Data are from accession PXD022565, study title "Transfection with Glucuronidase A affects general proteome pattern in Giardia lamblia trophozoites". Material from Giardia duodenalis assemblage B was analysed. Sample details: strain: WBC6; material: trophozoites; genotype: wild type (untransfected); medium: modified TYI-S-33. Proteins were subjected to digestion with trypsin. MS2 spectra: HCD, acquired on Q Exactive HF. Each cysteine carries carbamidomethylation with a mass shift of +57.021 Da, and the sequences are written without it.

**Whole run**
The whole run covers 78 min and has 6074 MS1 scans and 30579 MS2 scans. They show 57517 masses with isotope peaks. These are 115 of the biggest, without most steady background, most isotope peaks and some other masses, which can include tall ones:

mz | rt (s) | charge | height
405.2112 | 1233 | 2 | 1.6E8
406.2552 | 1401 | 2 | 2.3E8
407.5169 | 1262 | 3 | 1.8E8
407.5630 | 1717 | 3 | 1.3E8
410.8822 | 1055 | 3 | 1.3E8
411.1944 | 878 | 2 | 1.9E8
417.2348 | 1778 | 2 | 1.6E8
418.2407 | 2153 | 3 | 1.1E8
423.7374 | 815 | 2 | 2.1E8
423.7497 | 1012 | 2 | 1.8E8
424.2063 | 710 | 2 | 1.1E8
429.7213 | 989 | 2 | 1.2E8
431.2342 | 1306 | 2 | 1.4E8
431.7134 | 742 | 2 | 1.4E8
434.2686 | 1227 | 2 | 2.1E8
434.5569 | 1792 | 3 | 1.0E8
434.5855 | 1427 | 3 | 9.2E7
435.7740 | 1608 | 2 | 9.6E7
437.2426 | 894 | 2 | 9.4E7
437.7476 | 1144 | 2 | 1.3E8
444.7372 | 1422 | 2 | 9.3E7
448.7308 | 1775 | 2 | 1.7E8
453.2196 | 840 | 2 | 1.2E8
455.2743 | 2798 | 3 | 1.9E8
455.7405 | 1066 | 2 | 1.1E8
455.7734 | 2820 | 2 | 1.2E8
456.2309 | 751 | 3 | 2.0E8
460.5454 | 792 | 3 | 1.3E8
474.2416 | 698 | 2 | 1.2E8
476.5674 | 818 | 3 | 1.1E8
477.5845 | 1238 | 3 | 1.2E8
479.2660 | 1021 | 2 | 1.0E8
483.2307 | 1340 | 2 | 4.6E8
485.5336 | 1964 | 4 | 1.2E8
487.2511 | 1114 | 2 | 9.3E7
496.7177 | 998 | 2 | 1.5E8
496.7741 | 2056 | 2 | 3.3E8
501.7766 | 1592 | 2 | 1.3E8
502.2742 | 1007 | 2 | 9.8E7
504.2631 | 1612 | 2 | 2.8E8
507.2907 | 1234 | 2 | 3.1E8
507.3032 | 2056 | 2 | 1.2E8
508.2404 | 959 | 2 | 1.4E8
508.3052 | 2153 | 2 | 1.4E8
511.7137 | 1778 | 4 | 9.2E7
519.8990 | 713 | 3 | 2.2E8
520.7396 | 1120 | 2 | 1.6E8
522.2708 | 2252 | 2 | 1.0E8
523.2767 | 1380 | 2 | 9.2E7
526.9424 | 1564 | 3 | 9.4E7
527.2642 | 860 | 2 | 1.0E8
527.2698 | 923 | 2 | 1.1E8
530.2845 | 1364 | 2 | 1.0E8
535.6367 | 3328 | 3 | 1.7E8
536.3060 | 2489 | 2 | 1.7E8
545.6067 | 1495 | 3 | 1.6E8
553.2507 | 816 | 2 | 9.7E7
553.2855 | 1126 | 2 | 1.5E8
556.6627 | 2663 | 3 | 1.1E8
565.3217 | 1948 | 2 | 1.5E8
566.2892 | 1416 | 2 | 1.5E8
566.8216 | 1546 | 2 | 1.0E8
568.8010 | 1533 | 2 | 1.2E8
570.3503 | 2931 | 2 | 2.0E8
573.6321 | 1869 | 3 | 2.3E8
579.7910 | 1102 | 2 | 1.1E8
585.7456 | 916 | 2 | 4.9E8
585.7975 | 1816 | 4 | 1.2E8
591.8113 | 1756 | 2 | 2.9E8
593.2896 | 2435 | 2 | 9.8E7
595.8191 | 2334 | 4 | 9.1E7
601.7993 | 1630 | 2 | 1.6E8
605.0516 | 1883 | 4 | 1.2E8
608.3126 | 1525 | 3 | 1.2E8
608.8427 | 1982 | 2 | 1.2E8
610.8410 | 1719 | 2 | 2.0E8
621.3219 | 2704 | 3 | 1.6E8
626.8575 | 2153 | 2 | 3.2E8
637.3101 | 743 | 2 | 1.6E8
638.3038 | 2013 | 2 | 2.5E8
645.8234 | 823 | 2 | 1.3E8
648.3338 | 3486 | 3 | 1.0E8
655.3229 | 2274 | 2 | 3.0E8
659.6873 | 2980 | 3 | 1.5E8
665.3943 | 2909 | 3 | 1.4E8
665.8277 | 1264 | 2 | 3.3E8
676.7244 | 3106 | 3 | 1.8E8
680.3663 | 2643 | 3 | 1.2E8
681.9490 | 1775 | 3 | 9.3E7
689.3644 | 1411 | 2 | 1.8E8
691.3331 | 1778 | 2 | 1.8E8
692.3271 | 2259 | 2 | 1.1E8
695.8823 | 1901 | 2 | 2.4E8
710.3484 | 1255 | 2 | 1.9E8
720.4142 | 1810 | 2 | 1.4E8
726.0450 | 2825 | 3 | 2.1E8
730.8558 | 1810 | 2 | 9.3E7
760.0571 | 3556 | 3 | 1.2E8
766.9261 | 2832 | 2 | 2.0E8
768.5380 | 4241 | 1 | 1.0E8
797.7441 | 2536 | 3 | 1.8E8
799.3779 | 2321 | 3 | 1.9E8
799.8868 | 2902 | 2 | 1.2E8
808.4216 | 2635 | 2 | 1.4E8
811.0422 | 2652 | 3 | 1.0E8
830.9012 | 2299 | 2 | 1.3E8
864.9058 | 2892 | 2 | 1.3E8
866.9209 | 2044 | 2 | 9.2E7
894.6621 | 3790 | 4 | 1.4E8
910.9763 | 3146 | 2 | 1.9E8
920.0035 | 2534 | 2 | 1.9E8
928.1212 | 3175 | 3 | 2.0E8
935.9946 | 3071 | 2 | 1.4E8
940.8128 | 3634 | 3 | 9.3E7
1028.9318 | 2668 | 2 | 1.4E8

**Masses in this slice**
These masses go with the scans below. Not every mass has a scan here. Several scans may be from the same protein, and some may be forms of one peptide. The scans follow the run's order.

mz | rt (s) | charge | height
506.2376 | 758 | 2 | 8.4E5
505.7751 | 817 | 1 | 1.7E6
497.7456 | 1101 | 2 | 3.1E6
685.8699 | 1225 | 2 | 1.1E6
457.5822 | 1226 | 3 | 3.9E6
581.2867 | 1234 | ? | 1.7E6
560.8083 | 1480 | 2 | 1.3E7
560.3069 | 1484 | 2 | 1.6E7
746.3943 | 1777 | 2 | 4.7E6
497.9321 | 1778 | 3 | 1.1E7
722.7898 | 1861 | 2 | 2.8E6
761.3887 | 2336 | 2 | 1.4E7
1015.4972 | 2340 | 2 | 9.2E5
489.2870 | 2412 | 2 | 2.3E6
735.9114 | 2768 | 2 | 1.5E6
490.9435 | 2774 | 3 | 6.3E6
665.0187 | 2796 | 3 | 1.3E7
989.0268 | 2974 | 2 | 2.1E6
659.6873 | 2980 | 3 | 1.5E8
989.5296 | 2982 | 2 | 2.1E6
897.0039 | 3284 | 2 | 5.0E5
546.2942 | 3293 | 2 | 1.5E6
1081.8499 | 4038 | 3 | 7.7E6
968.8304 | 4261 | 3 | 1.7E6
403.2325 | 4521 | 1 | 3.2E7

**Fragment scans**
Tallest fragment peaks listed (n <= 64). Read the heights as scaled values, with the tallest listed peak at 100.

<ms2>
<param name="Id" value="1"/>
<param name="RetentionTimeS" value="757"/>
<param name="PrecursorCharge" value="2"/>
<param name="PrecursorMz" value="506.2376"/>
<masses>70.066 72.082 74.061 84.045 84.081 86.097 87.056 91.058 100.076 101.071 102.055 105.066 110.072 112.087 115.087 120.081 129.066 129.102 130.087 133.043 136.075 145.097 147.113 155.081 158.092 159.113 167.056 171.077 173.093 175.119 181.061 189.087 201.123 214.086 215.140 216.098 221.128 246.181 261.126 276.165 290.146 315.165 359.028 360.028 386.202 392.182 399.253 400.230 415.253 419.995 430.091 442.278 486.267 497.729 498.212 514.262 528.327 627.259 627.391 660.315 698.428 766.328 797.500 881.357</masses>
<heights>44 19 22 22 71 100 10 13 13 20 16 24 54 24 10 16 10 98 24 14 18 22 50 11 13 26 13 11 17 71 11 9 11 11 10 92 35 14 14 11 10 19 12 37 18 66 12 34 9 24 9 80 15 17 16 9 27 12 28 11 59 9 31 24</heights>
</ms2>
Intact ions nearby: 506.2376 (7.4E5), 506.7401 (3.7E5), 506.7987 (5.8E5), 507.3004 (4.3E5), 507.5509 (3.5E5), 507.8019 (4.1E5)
Fragment annotation: 175.119: y1, 498.212: y3, 627.259: y4, 392.182: y5 2+, 514.262: b4, 158.092: y1-NH3, 766.328: y5-NH3, 881.357: y6-NH3, 201.123: a2, 486.267: a4, 497.729: precursor-NH3 2+, 84.045: imm E-H2O, 86.097: imm L/I, 102.055: imm E, 112.087: imm R-NH3, 133.043: imm C(cam), 136.075: imm Y
Possible peptides:
1. IDREYCR, probability 0.99
Probably co-isolated: SQVAVKPAGR, 2+, precursor 506.80. Ions: 216.098: b2, 315.165: b3, 386.202: b4, 400.230: y4, 528.327: y5, 627.391: y6, 698.428: y7, 797.500: y8

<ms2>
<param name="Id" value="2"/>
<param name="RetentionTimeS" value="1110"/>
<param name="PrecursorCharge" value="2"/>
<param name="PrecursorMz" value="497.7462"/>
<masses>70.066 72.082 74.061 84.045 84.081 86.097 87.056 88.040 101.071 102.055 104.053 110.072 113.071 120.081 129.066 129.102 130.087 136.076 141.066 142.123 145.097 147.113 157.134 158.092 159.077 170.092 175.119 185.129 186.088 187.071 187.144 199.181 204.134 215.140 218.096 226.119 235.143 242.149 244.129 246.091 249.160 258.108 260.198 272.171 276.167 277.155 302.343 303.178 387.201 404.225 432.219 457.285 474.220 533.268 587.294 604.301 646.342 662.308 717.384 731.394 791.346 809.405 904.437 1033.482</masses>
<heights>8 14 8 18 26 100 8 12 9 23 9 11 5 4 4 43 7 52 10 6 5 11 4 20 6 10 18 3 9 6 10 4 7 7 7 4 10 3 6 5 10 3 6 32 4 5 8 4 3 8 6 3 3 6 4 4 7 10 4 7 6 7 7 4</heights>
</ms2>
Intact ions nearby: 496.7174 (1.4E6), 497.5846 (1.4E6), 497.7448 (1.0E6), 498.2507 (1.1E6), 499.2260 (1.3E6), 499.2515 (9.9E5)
Fragment annotation: 147.113: y1, 260.198: y2, 646.342: y5, 809.405: y6, 186.088: b2, 129.102: y1-H2O, 130.087: y1-NH3, 87.056: a1, 158.092: a2, 84.045: imm E-H2O, 84.081: imm K-NH3, 86.097: imm L/I, 101.071: imm Q, 102.055: imm E, 136.076: imm Y
Possible peptides:
1. NAYEQELK, probability 0.98

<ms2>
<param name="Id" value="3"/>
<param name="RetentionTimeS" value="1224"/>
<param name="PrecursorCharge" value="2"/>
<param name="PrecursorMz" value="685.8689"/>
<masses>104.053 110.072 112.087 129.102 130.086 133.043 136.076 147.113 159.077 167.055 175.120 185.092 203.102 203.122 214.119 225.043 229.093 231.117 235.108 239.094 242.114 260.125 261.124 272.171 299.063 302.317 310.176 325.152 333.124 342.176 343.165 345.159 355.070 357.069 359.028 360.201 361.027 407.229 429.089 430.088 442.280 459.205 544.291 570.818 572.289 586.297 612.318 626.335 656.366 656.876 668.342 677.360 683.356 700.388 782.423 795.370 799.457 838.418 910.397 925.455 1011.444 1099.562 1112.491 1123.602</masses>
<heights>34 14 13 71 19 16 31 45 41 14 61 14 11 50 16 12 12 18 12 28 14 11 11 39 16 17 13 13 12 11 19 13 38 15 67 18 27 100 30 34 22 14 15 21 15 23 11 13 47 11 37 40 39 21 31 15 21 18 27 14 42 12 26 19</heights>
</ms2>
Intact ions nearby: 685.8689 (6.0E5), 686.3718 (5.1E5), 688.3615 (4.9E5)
Fragment annotation: 175.120: y1, 272.171: y2, 700.388: y6, 799.457: y7, 570.818: y10 2+, 231.117: b2, 345.159: b3, 459.205: b4, 572.289: b5, 1099.562: b10, 612.318: y5-NH3, 683.356: y6-NH3, 782.423: y7-NH3, 1123.602: y10-NH3, 925.455: b9-H2O, 203.122: a2, 544.291: a5, 677.360: precursor-NH3 2+, 342.176: int(NNL), 104.053: imm M, 112.087: imm R-NH3
Possible peptides:
1. MVNNLVASNRPR, probability 0.99
Probably co-isolated: TGTTTDECVPYK, 2+, precursor 686.31. Ions: 147.113: y1, 159.077: b2, 260.125: b3, 310.176: y2, 407.229: y3, 795.370: y6, 910.397: y7, 1011.444: y8, 1112.491: y9

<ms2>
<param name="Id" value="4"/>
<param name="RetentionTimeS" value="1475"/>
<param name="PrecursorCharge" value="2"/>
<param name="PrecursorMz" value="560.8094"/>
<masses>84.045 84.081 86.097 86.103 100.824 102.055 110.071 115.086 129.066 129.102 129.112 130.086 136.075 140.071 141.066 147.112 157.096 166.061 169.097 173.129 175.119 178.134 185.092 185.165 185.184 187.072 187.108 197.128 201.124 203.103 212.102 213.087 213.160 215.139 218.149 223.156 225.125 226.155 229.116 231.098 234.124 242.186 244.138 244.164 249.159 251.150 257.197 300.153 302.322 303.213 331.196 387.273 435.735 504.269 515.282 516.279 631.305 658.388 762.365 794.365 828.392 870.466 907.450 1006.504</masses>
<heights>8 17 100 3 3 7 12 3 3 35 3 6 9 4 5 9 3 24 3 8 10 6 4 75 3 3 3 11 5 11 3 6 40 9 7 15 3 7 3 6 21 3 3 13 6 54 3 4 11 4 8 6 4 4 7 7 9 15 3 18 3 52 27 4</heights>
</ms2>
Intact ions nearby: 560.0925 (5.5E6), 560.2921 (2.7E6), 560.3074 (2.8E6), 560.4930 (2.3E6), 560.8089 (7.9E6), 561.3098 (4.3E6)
Fragment annotation: 147.112: y1, 244.164: y2, 331.196: y3, 516.279: y5, 631.305: y6, 794.365: y7, 907.450: y8, 1006.504: y9, 213.160: b2, 129.102: y1-H2O, 130.086: y1-NH3, 226.155: y2-H2O, 185.165: a2, 157.096: int(SP-CO), 185.092: int(SP), 84.081: imm K-NH3, 86.097: imm L/I, 136.075: imm Y
Possible peptides:
1. IVIYDNASPK as its M+1 isotope, probability 0.99

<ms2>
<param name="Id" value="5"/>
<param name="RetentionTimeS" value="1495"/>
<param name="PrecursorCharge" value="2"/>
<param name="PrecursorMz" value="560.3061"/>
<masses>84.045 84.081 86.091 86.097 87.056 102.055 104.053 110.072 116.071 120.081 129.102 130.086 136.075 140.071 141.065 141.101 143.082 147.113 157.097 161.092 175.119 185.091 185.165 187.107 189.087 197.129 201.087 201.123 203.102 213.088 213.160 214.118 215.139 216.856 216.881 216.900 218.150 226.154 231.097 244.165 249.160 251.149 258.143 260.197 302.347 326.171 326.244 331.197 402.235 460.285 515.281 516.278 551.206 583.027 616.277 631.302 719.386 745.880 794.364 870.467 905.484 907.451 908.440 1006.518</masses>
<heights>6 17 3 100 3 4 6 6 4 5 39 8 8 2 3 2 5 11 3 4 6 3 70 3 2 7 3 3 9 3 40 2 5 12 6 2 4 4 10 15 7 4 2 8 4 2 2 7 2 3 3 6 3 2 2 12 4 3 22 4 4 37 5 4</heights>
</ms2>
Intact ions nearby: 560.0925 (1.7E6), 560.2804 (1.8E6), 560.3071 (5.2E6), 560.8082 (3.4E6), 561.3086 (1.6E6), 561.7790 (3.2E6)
Fragment annotation: 147.113: y1, 244.165: y2, 331.197: y3, 402.235: y4, 516.278: y5, 631.302: y6, 794.364: y7, 907.451: y8, 1006.518: y9, 213.160: b2, 326.244: b3, 129.102: y1-H2O, 130.086: y1-NH3, 226.154: y2-H2O, 185.165: a2, 157.097: int(SP-CO), 185.091: int(SP), 84.081: imm K-NH3, 86.097: imm L/I, 87.056: imm N, 136.075: imm Y
Possible peptides:
1. IVIYDNASPK, probability 0.99

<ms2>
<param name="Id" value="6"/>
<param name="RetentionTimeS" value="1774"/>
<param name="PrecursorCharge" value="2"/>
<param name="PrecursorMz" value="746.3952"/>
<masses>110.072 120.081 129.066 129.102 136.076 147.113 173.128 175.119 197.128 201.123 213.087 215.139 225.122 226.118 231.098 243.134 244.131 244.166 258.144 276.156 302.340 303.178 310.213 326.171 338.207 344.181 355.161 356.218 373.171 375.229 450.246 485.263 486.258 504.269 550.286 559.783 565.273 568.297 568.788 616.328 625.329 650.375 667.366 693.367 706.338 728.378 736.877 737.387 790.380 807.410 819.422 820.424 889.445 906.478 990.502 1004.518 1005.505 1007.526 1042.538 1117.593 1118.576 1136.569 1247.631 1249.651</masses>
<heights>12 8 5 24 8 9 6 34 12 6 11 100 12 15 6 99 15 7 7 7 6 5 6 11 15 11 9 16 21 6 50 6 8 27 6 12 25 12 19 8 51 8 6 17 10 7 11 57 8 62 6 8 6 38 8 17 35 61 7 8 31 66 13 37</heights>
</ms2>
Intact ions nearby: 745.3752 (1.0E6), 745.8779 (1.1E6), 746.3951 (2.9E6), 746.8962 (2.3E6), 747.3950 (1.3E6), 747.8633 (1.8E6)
Fragment annotation: 175.119: y1, 303.178: y2, 450.246: y3, 565.273: y4, 693.367: y5, 807.410: y6, 906.478: y7, 1007.526: y8, 504.269: y8 2+, 1136.569: y9, 568.788: y9 2+, 1249.651: y10, 625.329: y10 2+, 243.134: b2, 356.218: b3, 485.263: b4, 1042.538: b9, 790.380: y6-NH3, 889.445: y7-NH3, 990.502: y8-NH3, 559.783: y9-H2O 2+, 616.328: y10-H2O 2+, 225.122: b2-H2O, 338.207: b3-H2O, 568.297: b5-H2O, 667.366: b6-H2O, 215.139: a2, 737.387: precursor-H2O 2+, 173.128: int(TV-CO), 201.123: int(TV), 213.087: int(ET-H2O), 231.098: int(ET), 244.131: int(KD), 326.171: int(IET-H2O), 344.181: int(IET), 120.081: imm F
Possible peptides:
1. EIIETVNKDFQR, probability 0.99

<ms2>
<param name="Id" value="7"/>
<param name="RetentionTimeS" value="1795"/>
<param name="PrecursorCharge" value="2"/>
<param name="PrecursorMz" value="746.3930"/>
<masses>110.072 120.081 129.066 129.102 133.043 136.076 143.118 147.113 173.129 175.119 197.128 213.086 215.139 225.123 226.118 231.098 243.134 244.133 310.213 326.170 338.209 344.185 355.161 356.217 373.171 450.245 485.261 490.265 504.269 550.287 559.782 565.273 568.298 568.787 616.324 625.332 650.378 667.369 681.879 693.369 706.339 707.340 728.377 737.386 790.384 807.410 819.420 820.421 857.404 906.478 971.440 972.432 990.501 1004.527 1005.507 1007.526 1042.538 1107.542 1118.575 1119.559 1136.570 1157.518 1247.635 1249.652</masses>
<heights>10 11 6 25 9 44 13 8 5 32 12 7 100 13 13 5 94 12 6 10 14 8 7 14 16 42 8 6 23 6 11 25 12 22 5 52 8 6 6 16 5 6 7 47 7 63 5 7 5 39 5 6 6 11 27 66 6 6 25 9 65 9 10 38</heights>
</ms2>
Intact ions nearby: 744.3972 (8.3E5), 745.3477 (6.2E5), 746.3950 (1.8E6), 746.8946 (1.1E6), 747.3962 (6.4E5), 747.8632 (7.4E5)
Same precursor as scan 6 and at about the same time. The peaks in common include scan 6's y6, y7, y8, y8 2+, y9, y9 2+, y10 and y10 2+.
Fragment annotation: 175.119: y1, 450.245: y3, 565.273: y4, 693.369: y5, 807.410: y6, 906.478: y7, 1007.526: y8, 504.269: y8 2+, 1136.570: y9, 568.787: y9 2+, 1249.652: y10, 625.332: y10 2+, 681.879: y11 2+, 243.134: b2, 356.217: b3, 485.261: b4, 1042.538: b9, 790.384: y6-NH3, 990.501: y8-NH3, 559.782: y9-H2O 2+, 616.324: y10-H2O 2+, 225.123: b2-H2O, 338.209: b3-H2O, 568.298: b5-H2O, 667.369: b6-H2O, 215.139: a2, 737.386: precursor-H2O 2+, 213.086: int(ET-H2O), 231.098: int(ET), 120.081: imm F
Possible peptides:
1. EIIETVNKDFQR, probability 0.99

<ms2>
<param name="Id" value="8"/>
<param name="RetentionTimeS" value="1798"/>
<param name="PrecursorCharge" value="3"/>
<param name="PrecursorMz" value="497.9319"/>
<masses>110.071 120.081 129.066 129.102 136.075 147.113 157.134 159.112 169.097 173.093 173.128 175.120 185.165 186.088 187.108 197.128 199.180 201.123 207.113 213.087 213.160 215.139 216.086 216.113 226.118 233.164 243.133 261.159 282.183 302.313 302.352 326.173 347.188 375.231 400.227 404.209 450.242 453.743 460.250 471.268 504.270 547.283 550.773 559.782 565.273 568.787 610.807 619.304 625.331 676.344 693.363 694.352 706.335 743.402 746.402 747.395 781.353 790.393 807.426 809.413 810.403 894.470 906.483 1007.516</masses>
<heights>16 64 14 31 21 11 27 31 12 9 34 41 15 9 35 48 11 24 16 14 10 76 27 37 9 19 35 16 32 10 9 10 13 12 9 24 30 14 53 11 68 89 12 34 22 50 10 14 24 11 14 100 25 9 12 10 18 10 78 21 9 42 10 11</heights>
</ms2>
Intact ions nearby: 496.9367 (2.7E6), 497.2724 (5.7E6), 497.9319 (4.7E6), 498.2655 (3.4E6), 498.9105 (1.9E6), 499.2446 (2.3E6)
Same neutral mass as scan 6, in a different charge state and at about the same time. Recurring here: that scan's y4, y5, y6, y7, y8, y8 2+, y9 2+ and y10 2+.
Fragment annotation: 175.120: y1, 450.242: y3, 565.273: y4, 693.363: y5, 347.188: y5 2+, 807.426: y6, 404.209: y6 2+, 906.483: y7, 453.743: y7 2+, 1007.516: y8, 504.270: y8 2+, 568.787: y9 2+, 625.331: y10 2+, 243.133: b2, 676.344: y5-NH3, 790.393: y6-NH3, 559.782: y9-H2O 2+, 215.139: a2, 120.081: imm F
Possible peptides:
1. EIIETVNKDFQR, probability 0.99

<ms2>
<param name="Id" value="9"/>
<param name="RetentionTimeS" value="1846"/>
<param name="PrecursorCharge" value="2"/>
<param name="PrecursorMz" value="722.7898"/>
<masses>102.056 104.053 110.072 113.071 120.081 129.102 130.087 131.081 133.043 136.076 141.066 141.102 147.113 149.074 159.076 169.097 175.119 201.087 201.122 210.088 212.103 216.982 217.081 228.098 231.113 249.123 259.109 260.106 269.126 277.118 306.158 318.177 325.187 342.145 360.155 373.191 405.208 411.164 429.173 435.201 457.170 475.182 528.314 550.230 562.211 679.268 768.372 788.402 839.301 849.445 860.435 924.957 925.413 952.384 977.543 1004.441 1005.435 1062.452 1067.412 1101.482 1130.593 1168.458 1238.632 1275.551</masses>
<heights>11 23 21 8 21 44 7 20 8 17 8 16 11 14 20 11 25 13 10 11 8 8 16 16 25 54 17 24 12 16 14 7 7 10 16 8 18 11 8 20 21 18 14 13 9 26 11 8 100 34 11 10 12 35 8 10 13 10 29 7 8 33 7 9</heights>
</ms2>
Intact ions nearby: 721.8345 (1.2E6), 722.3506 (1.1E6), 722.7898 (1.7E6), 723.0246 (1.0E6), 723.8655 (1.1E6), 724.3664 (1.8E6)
Fragment annotation: 175.119: y1, 306.158: y2, 435.201: y3, 550.230: y4, 679.268: y5, 839.301: y6, 952.384: y7, 1067.412: y8, 1168.458: y9, 277.118: b2, 259.109: b2-H2O, 360.155: b3-H2O, 475.182: b4-H2O, 102.056: a1, 249.123: a2, 217.081: int(TD), 104.053: imm M, 120.081: imm F, 133.043: imm C(cam)
Possible peptides:
1. EFTDICEDEMR, probability 0.99
Probably co-isolated: GTSAEAICNFHKPFTVSGGGK, 3+, precursor 722.35. Ions: 147.113: y1, 159.076: b2, 318.177: y4, 405.208: y5, 849.445: y9, 977.543: y10

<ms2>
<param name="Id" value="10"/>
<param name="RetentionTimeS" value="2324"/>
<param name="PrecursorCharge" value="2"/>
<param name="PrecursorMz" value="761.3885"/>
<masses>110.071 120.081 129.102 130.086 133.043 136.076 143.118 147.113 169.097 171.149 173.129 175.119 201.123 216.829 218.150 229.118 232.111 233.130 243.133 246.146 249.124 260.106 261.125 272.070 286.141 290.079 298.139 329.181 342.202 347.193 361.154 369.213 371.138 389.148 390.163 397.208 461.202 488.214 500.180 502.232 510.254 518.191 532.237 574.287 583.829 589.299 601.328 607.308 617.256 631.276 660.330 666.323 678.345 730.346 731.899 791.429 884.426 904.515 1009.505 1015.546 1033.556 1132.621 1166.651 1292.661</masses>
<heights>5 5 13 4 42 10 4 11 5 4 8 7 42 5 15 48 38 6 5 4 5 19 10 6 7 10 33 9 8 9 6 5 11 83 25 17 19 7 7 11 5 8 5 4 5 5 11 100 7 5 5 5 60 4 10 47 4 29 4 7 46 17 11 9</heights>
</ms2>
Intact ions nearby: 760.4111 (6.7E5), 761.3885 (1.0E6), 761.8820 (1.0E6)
Fragment annotation: no ion series assigned
Possible peptides: no confident match
Part of the spectrum fits: VECVEILAPYEAK, 2+, precursor 760.89. Ions: 147.113: y1, 218.150: y2, 229.118: b2, 347.193: y3, 389.148: b3, 488.214: b4, 510.254: y4, 607.308: y5, 617.256: b5, 678.345: y6, 730.346: b6, 791.429: y7, 904.515: y8, 1033.556: y9, 1132.621: y10, 1292.661: y11

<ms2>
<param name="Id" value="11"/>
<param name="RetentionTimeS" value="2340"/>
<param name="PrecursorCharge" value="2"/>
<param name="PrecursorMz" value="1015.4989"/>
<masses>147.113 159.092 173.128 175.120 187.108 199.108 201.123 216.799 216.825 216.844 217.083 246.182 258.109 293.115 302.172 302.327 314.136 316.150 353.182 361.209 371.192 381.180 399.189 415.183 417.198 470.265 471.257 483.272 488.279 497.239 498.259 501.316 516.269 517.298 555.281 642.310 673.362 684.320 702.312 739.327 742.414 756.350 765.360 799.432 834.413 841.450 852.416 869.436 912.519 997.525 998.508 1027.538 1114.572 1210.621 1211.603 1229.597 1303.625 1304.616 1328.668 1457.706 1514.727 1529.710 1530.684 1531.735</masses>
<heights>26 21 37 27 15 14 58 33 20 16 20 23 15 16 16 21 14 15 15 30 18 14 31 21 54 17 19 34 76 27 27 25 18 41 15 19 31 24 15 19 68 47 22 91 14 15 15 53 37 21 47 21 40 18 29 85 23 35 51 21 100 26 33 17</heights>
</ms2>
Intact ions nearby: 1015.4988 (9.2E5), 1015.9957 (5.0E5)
Fragment annotation: 147.113: y1, 246.182: y2, 361.209: y3, 517.298: y5, 742.414: y8, 799.432: y9, 912.519: y10, 1027.538: y11, 1114.572: y12, 1229.597: y13, 1328.668: y14, 1457.706: y15, 1514.727: y16, 201.123: b2, 302.172: b3, 417.198: b4, 516.269: b5, 1211.603: y13-H2O, 399.189: b4-H2O, 498.259: b5-H2O, 555.281: b6-H2O, 684.320: b7-H2O, 173.128: a2, 217.083: int(TD), 316.150: int(TDV), 371.192: int(GVDV), 497.239: int(PGAGVD)
Possible peptides:
1. SLTDVGEVDSDLGPGAGVDVK, probability 0.99

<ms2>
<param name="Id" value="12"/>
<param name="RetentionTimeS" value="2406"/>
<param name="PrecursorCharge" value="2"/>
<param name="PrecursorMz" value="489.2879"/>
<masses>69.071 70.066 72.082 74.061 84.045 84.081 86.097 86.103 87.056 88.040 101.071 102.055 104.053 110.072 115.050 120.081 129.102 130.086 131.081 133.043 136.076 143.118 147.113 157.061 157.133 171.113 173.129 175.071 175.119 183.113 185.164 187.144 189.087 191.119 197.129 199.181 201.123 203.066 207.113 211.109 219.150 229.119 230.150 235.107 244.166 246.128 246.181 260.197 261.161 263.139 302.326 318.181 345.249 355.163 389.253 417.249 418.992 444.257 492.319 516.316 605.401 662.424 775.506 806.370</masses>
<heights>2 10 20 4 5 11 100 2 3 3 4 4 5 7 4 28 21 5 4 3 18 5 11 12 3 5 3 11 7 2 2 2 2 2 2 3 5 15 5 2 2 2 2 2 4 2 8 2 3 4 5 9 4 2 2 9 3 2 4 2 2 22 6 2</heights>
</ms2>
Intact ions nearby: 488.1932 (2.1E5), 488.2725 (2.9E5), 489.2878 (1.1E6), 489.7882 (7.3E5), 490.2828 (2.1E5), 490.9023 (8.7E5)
Fragment annotation: 147.113: y1, 246.181: y2, 345.249: y3, 492.319: y4, 605.401: y5, 662.424: y6, 775.506: y7, 203.066: b2, 129.102: y1-H2O, 130.086: y1-NH3, 355.163: b4-H2O, 175.071: a2, 143.118: int(IG-CO), 171.113: int(IG), 201.123: int(DI-CO), 229.119: int(DI), 261.161: int(LF), 318.181: int(GLF), 417.249: int(GLFV), 72.082: imm V, 84.081: imm K-NH3, 86.097: imm L/I, 88.040: imm D, 120.081: imm F
Possible peptides:
1. SDIGLFVVK, probability 0.99

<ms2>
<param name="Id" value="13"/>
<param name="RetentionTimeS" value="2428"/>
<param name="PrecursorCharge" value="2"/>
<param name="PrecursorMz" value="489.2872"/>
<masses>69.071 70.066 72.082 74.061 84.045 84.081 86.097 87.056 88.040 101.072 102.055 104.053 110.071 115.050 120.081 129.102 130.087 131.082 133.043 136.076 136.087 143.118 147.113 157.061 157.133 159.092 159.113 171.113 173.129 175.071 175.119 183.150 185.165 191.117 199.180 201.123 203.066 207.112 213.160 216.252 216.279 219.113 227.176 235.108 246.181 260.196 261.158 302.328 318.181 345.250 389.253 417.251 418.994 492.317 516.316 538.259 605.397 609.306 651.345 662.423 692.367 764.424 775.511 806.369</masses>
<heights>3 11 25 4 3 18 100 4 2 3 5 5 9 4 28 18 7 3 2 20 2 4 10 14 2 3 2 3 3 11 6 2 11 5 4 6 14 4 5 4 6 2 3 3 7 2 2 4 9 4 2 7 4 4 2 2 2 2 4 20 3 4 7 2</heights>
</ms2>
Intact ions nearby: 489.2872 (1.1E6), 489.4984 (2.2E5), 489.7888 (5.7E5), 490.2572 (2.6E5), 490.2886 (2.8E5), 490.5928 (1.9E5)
Same precursor as scan 12 and at about the same time. Recurring here: scan 12's b2, y1, y2, y3, y4, y5, y6 and y7.
Fragment annotation: 147.113: y1, 246.181: y2, 345.250: y3, 492.317: y4, 605.397: y5, 662.423: y6, 775.511: y7, 203.066: b2, 129.102: y1-H2O, 130.087: y1-NH3, 175.071: a2, 143.118: int(IG-CO), 171.113: int(IG), 261.158: int(LF), 318.181: int(GLF), 417.251: int(GLFV), 72.082: imm V, 84.081: imm K-NH3, 86.097: imm L/I, 88.040: imm D, 120.081: imm F
Possible peptides:
1. SDIGLFVVK, probability 0.99

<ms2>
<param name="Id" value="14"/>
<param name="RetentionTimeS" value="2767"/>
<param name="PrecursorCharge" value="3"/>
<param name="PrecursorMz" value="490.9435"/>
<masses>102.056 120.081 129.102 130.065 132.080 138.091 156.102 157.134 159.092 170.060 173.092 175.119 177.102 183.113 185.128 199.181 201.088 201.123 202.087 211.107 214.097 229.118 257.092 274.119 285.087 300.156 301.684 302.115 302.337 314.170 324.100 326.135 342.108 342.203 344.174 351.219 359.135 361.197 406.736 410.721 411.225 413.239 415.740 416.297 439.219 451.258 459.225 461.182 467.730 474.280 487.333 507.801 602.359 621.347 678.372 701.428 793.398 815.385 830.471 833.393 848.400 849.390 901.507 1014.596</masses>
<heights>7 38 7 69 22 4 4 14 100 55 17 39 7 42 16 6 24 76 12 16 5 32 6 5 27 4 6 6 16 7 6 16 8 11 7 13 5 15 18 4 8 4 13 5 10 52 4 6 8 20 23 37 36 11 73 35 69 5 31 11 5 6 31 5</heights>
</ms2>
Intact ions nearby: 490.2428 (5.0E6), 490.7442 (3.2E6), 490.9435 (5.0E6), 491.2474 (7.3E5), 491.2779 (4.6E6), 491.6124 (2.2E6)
Fragment annotation: 175.119: y1, 416.297: y3, 487.333: y4, 602.359: y5, 301.684: y5 2+, 701.428: y6, 351.219: y6 2+, 830.471: y7, 415.740: y7 2+, 901.507: y8, 451.258: y8 2+, 1014.596: y9, 507.801: y9 2+, 229.118: b2, 406.736: y7-H2O 2+, 211.107: b2-H2O, 326.135: b3-H2O, 439.219: b4-H2O, 102.056: a1, 201.123: a2, 300.156: int(AEV), 314.170: int(LAE), 342.203: int(DLL), 413.239: int(DLLA)
Possible peptides:
1. EVDLLAEVDALKR, probability 0.99
Probably co-isolated: WDGFLWR, 2+, precursor 490.24. Ions: 302.115: b2, 359.135: b3, 361.197: y2, 474.280: y3, 621.347: y4, 678.372: y5, 793.398: y6

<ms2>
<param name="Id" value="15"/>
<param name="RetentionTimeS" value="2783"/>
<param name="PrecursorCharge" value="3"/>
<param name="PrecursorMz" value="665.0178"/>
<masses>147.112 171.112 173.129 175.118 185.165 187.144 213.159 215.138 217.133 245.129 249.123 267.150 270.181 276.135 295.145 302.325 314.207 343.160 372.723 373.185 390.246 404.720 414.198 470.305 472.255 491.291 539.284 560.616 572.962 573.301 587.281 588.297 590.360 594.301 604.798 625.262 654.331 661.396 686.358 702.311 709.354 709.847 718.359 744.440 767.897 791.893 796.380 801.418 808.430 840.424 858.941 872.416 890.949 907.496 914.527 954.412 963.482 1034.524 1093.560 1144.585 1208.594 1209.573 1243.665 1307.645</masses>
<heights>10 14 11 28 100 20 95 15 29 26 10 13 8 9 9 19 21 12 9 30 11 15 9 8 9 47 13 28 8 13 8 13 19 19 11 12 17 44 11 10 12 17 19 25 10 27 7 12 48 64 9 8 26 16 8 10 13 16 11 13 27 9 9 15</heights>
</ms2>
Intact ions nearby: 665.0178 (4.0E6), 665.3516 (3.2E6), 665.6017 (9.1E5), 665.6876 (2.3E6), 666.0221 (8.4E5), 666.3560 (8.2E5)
Fragment annotation: 175.118: y1, 390.246: y3, 491.291: y4, 590.360: y5, 661.396: y6, 808.430: y7, 404.720: y7 2+, 907.496: y8, 1093.560: y10, 1208.594: y11, 604.798: y11 2+, 1307.645: y12, 654.331: y12 2+, 718.359: y13 2+, 791.893: y14 2+, 840.424: y15 2+, 560.616: y15 3+, 890.949: y16 2+, 594.301: y16 3+, 213.159: b2, 314.207: b3, 372.723: y7-CH4SO 2+, 1144.585: y11-CH4SO, 1243.665: y12-CH4SO, 686.358: y13-CH4SO 2+, 709.354: y13-H2O 2+, 709.847: y13-NH3 2+, 858.941: y16-CH4SO 2+, 185.165: a2, 171.112: int(AV), 187.144: int(LT-CO), 215.138: int(LT), 217.133: int(PF-CO), 245.129: int(PF), 276.135: int(FQ), 343.160: int(QVD), 373.185: int(PFQ), 472.255: int(PFQV), 587.281: int(PFQVD), 702.311: int(PFQVDD)
Possible peptides:
1. VLTPFQVDDAVM(ox)AVTSKR, probability 0.99

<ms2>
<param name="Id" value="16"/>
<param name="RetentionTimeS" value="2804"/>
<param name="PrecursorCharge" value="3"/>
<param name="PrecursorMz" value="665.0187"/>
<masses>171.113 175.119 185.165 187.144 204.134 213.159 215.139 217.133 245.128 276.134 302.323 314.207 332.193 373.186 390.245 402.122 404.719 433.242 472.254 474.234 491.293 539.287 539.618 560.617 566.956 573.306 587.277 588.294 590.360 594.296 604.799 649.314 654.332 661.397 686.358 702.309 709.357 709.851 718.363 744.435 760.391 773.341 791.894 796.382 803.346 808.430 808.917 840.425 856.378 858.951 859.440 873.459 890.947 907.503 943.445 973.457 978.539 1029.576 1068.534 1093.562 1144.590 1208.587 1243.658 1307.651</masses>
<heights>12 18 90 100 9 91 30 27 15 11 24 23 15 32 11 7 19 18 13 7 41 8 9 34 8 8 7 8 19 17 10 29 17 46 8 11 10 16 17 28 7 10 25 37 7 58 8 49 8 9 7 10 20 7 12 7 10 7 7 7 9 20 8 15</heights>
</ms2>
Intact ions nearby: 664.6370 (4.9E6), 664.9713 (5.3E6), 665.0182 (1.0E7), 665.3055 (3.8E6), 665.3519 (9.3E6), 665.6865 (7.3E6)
Same precursor as scan 15 and at about the same time. Recurring here: that scan's y12, y12 2+, y13 2+, y14 2+, y15 2+, y15 3+, y16 2+ and y16 3+.
Fragment annotation: 175.119: y1, 390.245: y3, 491.293: y4, 590.360: y5, 661.397: y6, 808.430: y7, 404.719: y7 2+, 907.503: y8, 978.539: y9, 1093.562: y10, 1208.587: y11, 604.799: y11 2+, 1307.651: y12, 654.332: y12 2+, 718.363: y13 2+, 791.894: y14 2+, 840.425: y15 2+, 560.617: y15 3+, 890.947: y16 2+, 594.296: y16 3+, 213.159: b2, 314.207: b3, 744.435: y7-CH4SO, 1144.590: y11-CH4SO, 1243.658: y12-CH4SO, 686.358: y13-CH4SO 2+, 709.357: y13-H2O 2+, 709.851: y13-NH3 2+, 858.951: y16-CH4SO 2+, 1068.534: b10-H2O, 185.165: a2, 171.113: int(AV), 187.144: int(LT-CO), 215.139: int(LT), 217.133: int(PF-CO), 245.128: int(PF), 276.134: int(FQ), 373.186: int(PFQ), 472.254: int(PFQV), 474.234: int(TPFQ), 587.277: int(PFQVD), 702.309: int(PFQVDD)
Possible peptides:
1. VLTPFQVDDAVM(ox)AVTSKR, probability 0.99

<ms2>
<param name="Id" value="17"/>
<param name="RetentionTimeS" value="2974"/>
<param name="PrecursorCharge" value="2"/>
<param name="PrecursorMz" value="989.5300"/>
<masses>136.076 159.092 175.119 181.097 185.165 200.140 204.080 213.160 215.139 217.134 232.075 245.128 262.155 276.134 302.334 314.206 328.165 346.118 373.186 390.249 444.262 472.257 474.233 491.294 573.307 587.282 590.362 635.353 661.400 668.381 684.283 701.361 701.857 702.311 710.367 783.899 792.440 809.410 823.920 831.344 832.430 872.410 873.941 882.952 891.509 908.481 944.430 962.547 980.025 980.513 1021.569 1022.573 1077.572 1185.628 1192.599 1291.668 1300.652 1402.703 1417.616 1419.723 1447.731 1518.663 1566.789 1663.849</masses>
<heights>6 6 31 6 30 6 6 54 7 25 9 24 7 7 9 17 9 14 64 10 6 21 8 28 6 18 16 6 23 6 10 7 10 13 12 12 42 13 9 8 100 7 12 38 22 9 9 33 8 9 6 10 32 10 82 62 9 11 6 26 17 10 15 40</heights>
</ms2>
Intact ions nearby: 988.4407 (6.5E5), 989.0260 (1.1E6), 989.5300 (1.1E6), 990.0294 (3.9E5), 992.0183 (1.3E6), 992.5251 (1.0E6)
Fragment annotation: 175.119: y1, 390.249: y3, 491.294: y4, 590.362: y5, 661.400: y6, 792.440: y7, 891.509: y8, 962.547: y9, 1077.572: y10, 1192.599: y11, 1291.668: y12, 1419.723: y13, 710.367: y13 2+, 1566.789: y14, 783.899: y14 2+, 1663.849: y15, 832.430: y15 2+, 882.952: y16 2+, 213.160: b2, 314.206: b3, 1402.703: y13-NH3, 701.361: y13-H2O 2+, 701.857: y13-NH3 2+, 823.920: y15-NH3 2+, 873.941: y16-H2O 2+, 668.381: b6-H2O, 185.165: a2, 980.025: precursor-H2O 2+, 980.513: precursor-NH3 2+, 215.139: int(LT), 217.134: int(PF-CO), 245.128: int(PF), 276.134: int(FQ), 373.186: int(PFQ), 472.257: int(PFQV), 474.233: int(TPFQ), 587.282: int(PFQVD), 702.311: int(PFQVDD)
Possible peptides:
1. VLTPFQVDDAVMAVTSKR as its M+1 isotope, probability 0.99

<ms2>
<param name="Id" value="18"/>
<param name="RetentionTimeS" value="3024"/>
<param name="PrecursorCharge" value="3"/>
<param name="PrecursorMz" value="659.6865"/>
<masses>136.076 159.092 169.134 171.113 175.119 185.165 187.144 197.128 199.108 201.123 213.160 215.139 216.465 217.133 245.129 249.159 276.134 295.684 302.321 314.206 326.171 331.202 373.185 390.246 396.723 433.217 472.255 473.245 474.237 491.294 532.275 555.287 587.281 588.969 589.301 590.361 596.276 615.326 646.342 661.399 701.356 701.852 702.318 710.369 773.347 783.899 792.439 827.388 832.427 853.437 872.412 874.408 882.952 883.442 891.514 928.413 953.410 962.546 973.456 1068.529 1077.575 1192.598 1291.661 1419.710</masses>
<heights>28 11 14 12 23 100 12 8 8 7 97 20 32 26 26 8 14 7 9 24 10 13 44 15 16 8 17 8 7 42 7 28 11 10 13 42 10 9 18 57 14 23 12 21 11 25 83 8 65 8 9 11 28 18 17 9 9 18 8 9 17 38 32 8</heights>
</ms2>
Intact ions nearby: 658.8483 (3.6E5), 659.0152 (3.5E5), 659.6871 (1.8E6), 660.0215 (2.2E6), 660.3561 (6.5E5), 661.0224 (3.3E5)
Against scan 15, this peptide measures about 15.99 Da lighter. Shared peaks include scan 15's b2, b3, y1, y3, y4, y5 and y6. Shifted by that mass, divided by the ion's charge: scan 15's y7 to 792.439, y7 2+ to 396.723, y8 to 891.514, y10 to 1077.575, y11 to 1192.598.
Fragment annotation: 175.119: y1, 390.246: y3, 491.294: y4, 590.361: y5, 295.684: y5 2+, 661.399: y6, 331.202: y6 2+, 792.439: y7, 396.723: y7 2+, 891.514: y8, 962.546: y9, 1077.575: y10, 1192.598: y11, 1291.661: y12, 646.342: y12 2+, 710.369: y13 2+, 783.899: y14 2+, 832.427: y15 2+, 555.287: y15 3+, 882.952: y16 2+, 588.969: y16 3+, 213.160: b2, 314.206: b3, 701.356: y13-H2O 2+, 701.852: y13-NH3 2+, 1068.529: b10-H2O, 185.165: a2, 171.113: int(AV), 187.144: int(LT-CO), 197.128: int(LT-H2O), 199.108: int(TP), 201.123: int(VT), 215.139: int(LT), 217.133: int(PF-CO), 245.129: int(PF), 276.134: int(FQ), 373.185: int(PFQ), 472.255: int(PFQV), 474.237: int(TPFQ), 587.281: int(PFQVD), 589.301: y16 3+ isotope
Possible peptides:
1. VLTPFQVDDAVMAVTSKR, probability 0.99

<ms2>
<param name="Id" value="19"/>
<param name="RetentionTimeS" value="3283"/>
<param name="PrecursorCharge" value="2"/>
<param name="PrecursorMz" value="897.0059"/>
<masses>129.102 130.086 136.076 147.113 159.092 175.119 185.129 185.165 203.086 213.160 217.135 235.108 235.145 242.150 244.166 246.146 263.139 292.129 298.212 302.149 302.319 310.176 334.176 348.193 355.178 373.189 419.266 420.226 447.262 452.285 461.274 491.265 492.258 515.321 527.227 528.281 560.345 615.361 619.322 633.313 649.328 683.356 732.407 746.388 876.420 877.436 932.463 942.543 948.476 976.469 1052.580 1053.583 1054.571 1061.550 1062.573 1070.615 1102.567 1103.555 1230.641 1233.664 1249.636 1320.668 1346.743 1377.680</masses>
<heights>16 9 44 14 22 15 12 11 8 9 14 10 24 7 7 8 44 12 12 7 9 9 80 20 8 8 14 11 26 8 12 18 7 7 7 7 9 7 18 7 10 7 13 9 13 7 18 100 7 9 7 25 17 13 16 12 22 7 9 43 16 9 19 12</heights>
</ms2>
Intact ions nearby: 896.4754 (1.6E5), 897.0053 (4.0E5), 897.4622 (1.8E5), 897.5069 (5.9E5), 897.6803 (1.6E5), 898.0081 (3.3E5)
Fragment annotation: 147.113: y1, 420.226: y3, 491.265: y4, 619.322: y5, 732.407: y6, 942.543: y8, 1233.664: y10, 1346.743: y11, 263.139: b2, 334.176: b3, 447.262: b4, 560.345: b5, 129.102: y1-H2O, 130.086: y1-NH3, 1053.583: y9-NH3, 235.145: a2, 419.266: a4, 185.129: int(AL), 235.108: int(YA), 242.150: int(LQ), 292.129: int(YQ), 298.212: int(ALL), 348.193: int(YAL), 452.285: int(QPLL), 461.274: int(YALL), 683.356: int(PLLQAC), 136.076: imm Y
Possible peptides:
1. VYALLYQPLLQACLK, probability 0.99

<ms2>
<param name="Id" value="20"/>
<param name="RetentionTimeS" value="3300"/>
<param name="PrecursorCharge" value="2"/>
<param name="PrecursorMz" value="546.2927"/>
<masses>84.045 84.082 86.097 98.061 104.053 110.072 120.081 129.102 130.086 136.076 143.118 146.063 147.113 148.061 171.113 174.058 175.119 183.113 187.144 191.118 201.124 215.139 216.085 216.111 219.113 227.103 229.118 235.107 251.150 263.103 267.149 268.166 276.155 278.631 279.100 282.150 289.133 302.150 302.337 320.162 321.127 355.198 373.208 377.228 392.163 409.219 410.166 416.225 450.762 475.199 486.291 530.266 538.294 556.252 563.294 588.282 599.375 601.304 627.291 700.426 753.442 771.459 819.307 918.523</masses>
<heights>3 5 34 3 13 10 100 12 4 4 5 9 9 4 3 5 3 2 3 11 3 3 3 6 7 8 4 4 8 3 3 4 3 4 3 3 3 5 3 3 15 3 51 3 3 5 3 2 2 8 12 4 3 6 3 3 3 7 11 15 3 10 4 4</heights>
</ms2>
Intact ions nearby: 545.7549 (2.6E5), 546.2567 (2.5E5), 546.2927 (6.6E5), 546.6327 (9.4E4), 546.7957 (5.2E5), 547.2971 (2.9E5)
Fragment annotation: 147.113: y1, 276.155: y2, 373.208: y3, 486.291: y4, 599.375: y5, 700.426: y6, 771.459: y7, 918.523: y8, 174.058: b1, 321.127: b2, 392.163: b3, 129.102: y1-H2O, 130.086: y1-NH3, 355.198: y3-H2O, 753.442: y7-H2O, 377.228: y7-H2O 2+, 450.762: y8-H2O 2+, 475.199: b4-H2O, 588.282: b5-H2O, 146.063: a1, 187.144: int(TL-CO), 191.118: int(FA-CO), 215.139: int(TL), 219.113: int(FA), 227.103: int(PE), 302.150: int(FAT-H2O), 320.162: int(FAT), 84.045: imm E-H2O, 84.082: imm K-NH3, 86.097: imm L/I, 104.053: imm M, 120.081: imm F
Possible peptides:
1. (ac)-MFATLLPEK, probability 0.99

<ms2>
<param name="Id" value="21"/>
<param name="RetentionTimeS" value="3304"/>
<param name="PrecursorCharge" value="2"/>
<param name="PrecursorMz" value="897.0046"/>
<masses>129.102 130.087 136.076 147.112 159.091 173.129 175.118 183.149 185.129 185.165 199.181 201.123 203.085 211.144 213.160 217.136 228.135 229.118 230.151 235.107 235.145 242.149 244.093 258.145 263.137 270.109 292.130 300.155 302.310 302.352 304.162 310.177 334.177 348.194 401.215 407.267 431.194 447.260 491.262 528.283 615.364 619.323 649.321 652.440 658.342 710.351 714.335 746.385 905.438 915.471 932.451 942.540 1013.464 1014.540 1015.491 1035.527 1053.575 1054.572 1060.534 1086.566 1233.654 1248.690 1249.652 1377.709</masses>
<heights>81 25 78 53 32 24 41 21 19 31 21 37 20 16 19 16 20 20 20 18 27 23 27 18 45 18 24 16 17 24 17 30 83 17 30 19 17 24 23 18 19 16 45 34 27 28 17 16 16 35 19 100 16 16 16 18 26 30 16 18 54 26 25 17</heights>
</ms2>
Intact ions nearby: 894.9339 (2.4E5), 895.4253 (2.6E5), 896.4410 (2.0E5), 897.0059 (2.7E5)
The same precursor as scan 19 and at about the same time. The peaks in common include that scan's b2, b3, b4, y1, y4, y5, y8 and y10.
Fragment annotation: 147.112: y1, 491.262: y4, 619.323: y5, 942.540: y8, 1233.654: y10, 263.137: b2, 334.177: b3, 447.260: b4, 129.102: y1-H2O, 130.087: y1-NH3, 1053.575: y9-NH3, 235.145: a2, 136.076: imm Y, 1054.572: y9-NH3 isotope
Possible peptides:
1. VYALLYQPLLQACLK, probability 0.99

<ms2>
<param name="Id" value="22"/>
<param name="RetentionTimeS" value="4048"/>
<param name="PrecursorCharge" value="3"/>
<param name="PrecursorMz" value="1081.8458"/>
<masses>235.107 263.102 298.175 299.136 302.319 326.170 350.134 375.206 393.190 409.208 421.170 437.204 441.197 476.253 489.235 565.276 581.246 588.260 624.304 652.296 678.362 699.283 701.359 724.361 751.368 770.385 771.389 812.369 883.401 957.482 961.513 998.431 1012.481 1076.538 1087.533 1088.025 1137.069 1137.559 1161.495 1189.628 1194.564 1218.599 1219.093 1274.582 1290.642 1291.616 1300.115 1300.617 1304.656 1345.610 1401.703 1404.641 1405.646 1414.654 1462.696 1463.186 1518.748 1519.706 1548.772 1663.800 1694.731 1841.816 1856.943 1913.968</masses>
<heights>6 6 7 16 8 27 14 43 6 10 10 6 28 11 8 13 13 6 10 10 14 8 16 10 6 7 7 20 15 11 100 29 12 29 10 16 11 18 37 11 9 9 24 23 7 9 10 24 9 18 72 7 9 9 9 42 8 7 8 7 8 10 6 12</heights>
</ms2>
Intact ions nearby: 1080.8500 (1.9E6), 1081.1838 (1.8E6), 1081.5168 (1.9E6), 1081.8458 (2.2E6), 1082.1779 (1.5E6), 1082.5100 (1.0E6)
Fragment annotation: 393.190: y3, 565.276: y5, 678.362: y6, 961.513: y9, 1076.538: y10, 1189.628: y11, 1304.656: y12, 1401.703: y13, 701.359: y13 2+, 1548.772: y14, 1663.800: y15, 699.283: b6, 812.369: b7, 883.401: b8, 998.431: b9, 1161.495: b10, 581.246: b10 2+, 1274.582: b11, 1345.610: b12, 1694.731: b15, 1841.816: b16, 1414.654: b13-H2O, 235.107: int(SF), 263.102: int(FD), 326.170: int(PDI), 350.134: int(ADY), 421.170: int(ASFD), 441.197: int(PDID)
Possible peptides:
1. DHGFQNIADYIASFDFPDIDPSVITASMR as its M+1 isotope, probability 0.99

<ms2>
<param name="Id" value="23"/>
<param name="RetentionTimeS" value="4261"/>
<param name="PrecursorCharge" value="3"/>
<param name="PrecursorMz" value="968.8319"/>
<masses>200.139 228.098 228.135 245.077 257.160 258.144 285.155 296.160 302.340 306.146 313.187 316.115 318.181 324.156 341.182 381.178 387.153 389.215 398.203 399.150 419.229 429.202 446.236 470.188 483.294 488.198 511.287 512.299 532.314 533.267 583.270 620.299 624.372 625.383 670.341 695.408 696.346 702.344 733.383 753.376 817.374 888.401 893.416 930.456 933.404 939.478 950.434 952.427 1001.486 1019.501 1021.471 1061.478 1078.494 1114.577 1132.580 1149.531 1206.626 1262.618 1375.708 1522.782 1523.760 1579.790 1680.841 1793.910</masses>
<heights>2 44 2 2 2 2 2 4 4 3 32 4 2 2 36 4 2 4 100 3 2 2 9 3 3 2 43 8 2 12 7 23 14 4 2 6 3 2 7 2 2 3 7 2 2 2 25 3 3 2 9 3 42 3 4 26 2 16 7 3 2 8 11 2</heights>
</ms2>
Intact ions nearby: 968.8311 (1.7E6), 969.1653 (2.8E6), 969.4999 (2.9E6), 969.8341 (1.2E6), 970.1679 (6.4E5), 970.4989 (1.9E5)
Fragment annotation: 389.215: y3, 446.236: y4, 533.267: y5, 620.299: y6, 733.383: y7, 893.416: y8, 950.434: y9, 1021.471: y10, 1078.494: y11, 1149.531: y12, 1262.618: y13, 1375.708: y14, 1579.790: y16, 1680.841: y17, 1793.910: y18, 228.098: b2, 341.182: b3, 398.203: b4, 511.287: b5, 624.372: b6, 695.408: b7, 939.478: b9, 257.160: y2-H2O, 258.144: y2-NH3, 933.404: y9-NH3, 753.376: y15-NH3 2+, 324.156: b3-NH3, 381.178: b4-NH3, 1206.626: b12-H2O, 313.187: a3, 483.294: a5, 200.139: int(NI-CO), 228.135: int(NI), 245.077: int(DE), 285.155: int(NIG), 306.146: int(TGF), 316.115: int(ADE), 318.181: int(GFL), 387.153: int(ADEA), 419.229: int(ITGF)
Possible peptides:
1. (ac)-ANIGILADEATITGFLLAGAGCISSGNQK, probability 0.99

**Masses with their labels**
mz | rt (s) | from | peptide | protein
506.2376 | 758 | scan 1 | IDREYCR | -
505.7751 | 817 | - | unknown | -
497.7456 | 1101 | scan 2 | NAYEQELK | -
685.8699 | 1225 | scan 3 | MVNNLVASNRPR | N-acetyltransferase domain-containing protein (A0A132NWY6)
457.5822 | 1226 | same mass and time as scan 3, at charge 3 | MVNNLVASNRPR | N-acetyltransferase domain-containing protein (A0A132NWY6)
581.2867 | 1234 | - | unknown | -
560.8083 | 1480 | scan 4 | IVIYDNASPK as its M+1 isotope | -
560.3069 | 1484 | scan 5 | IVIYDNASPK | -
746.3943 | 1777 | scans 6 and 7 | EIIETVNKDFQR | -
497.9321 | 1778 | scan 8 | EIIETVNKDFQR | -
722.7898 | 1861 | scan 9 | EFTDICEDEMR | -
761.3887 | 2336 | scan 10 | unknown | -
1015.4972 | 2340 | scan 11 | SLTDVGEVDSDLGPGAGVDVK | -
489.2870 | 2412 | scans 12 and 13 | SDIGLFVVK | -
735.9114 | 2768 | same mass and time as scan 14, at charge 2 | EVDLLAEVDALKR | -
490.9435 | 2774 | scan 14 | EVDLLAEVDALKR | -
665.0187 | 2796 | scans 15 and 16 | VLTPFQVDDAVM(ox)AVTSKR | -
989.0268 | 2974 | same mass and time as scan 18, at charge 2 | VLTPFQVDDAVMAVTSKR | -
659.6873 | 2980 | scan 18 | VLTPFQVDDAVMAVTSKR | -
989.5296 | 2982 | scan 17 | VLTPFQVDDAVMAVTSKR as its M+1 isotope | -
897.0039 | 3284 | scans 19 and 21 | VYALLYQPLLQACLK | N-acetyltransferase domain-containing protein (A0A132NWY6)
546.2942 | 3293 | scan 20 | (ac)-MFATLLPEK | N-acetyltransferase domain-containing protein (A0A132NWY6)
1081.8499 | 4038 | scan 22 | DHGFQNIADYIASFDFPDIDPSVITASMR as its M+1 isotope | -
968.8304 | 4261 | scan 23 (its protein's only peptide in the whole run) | (ac)-ANIGILADEATITGFLLAGAGCISSGNQK | VATPase (A0A132P0J2) (rests on one peptide)
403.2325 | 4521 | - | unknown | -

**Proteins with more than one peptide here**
- Scans 3, 19, 20 and 21: 3 peptides of N-acetyltransferase domain-containing protein (QR46_1387, A0A132NWY6). These scans cover residues 1-9, 18-29 and 141-155 of its 487 residues.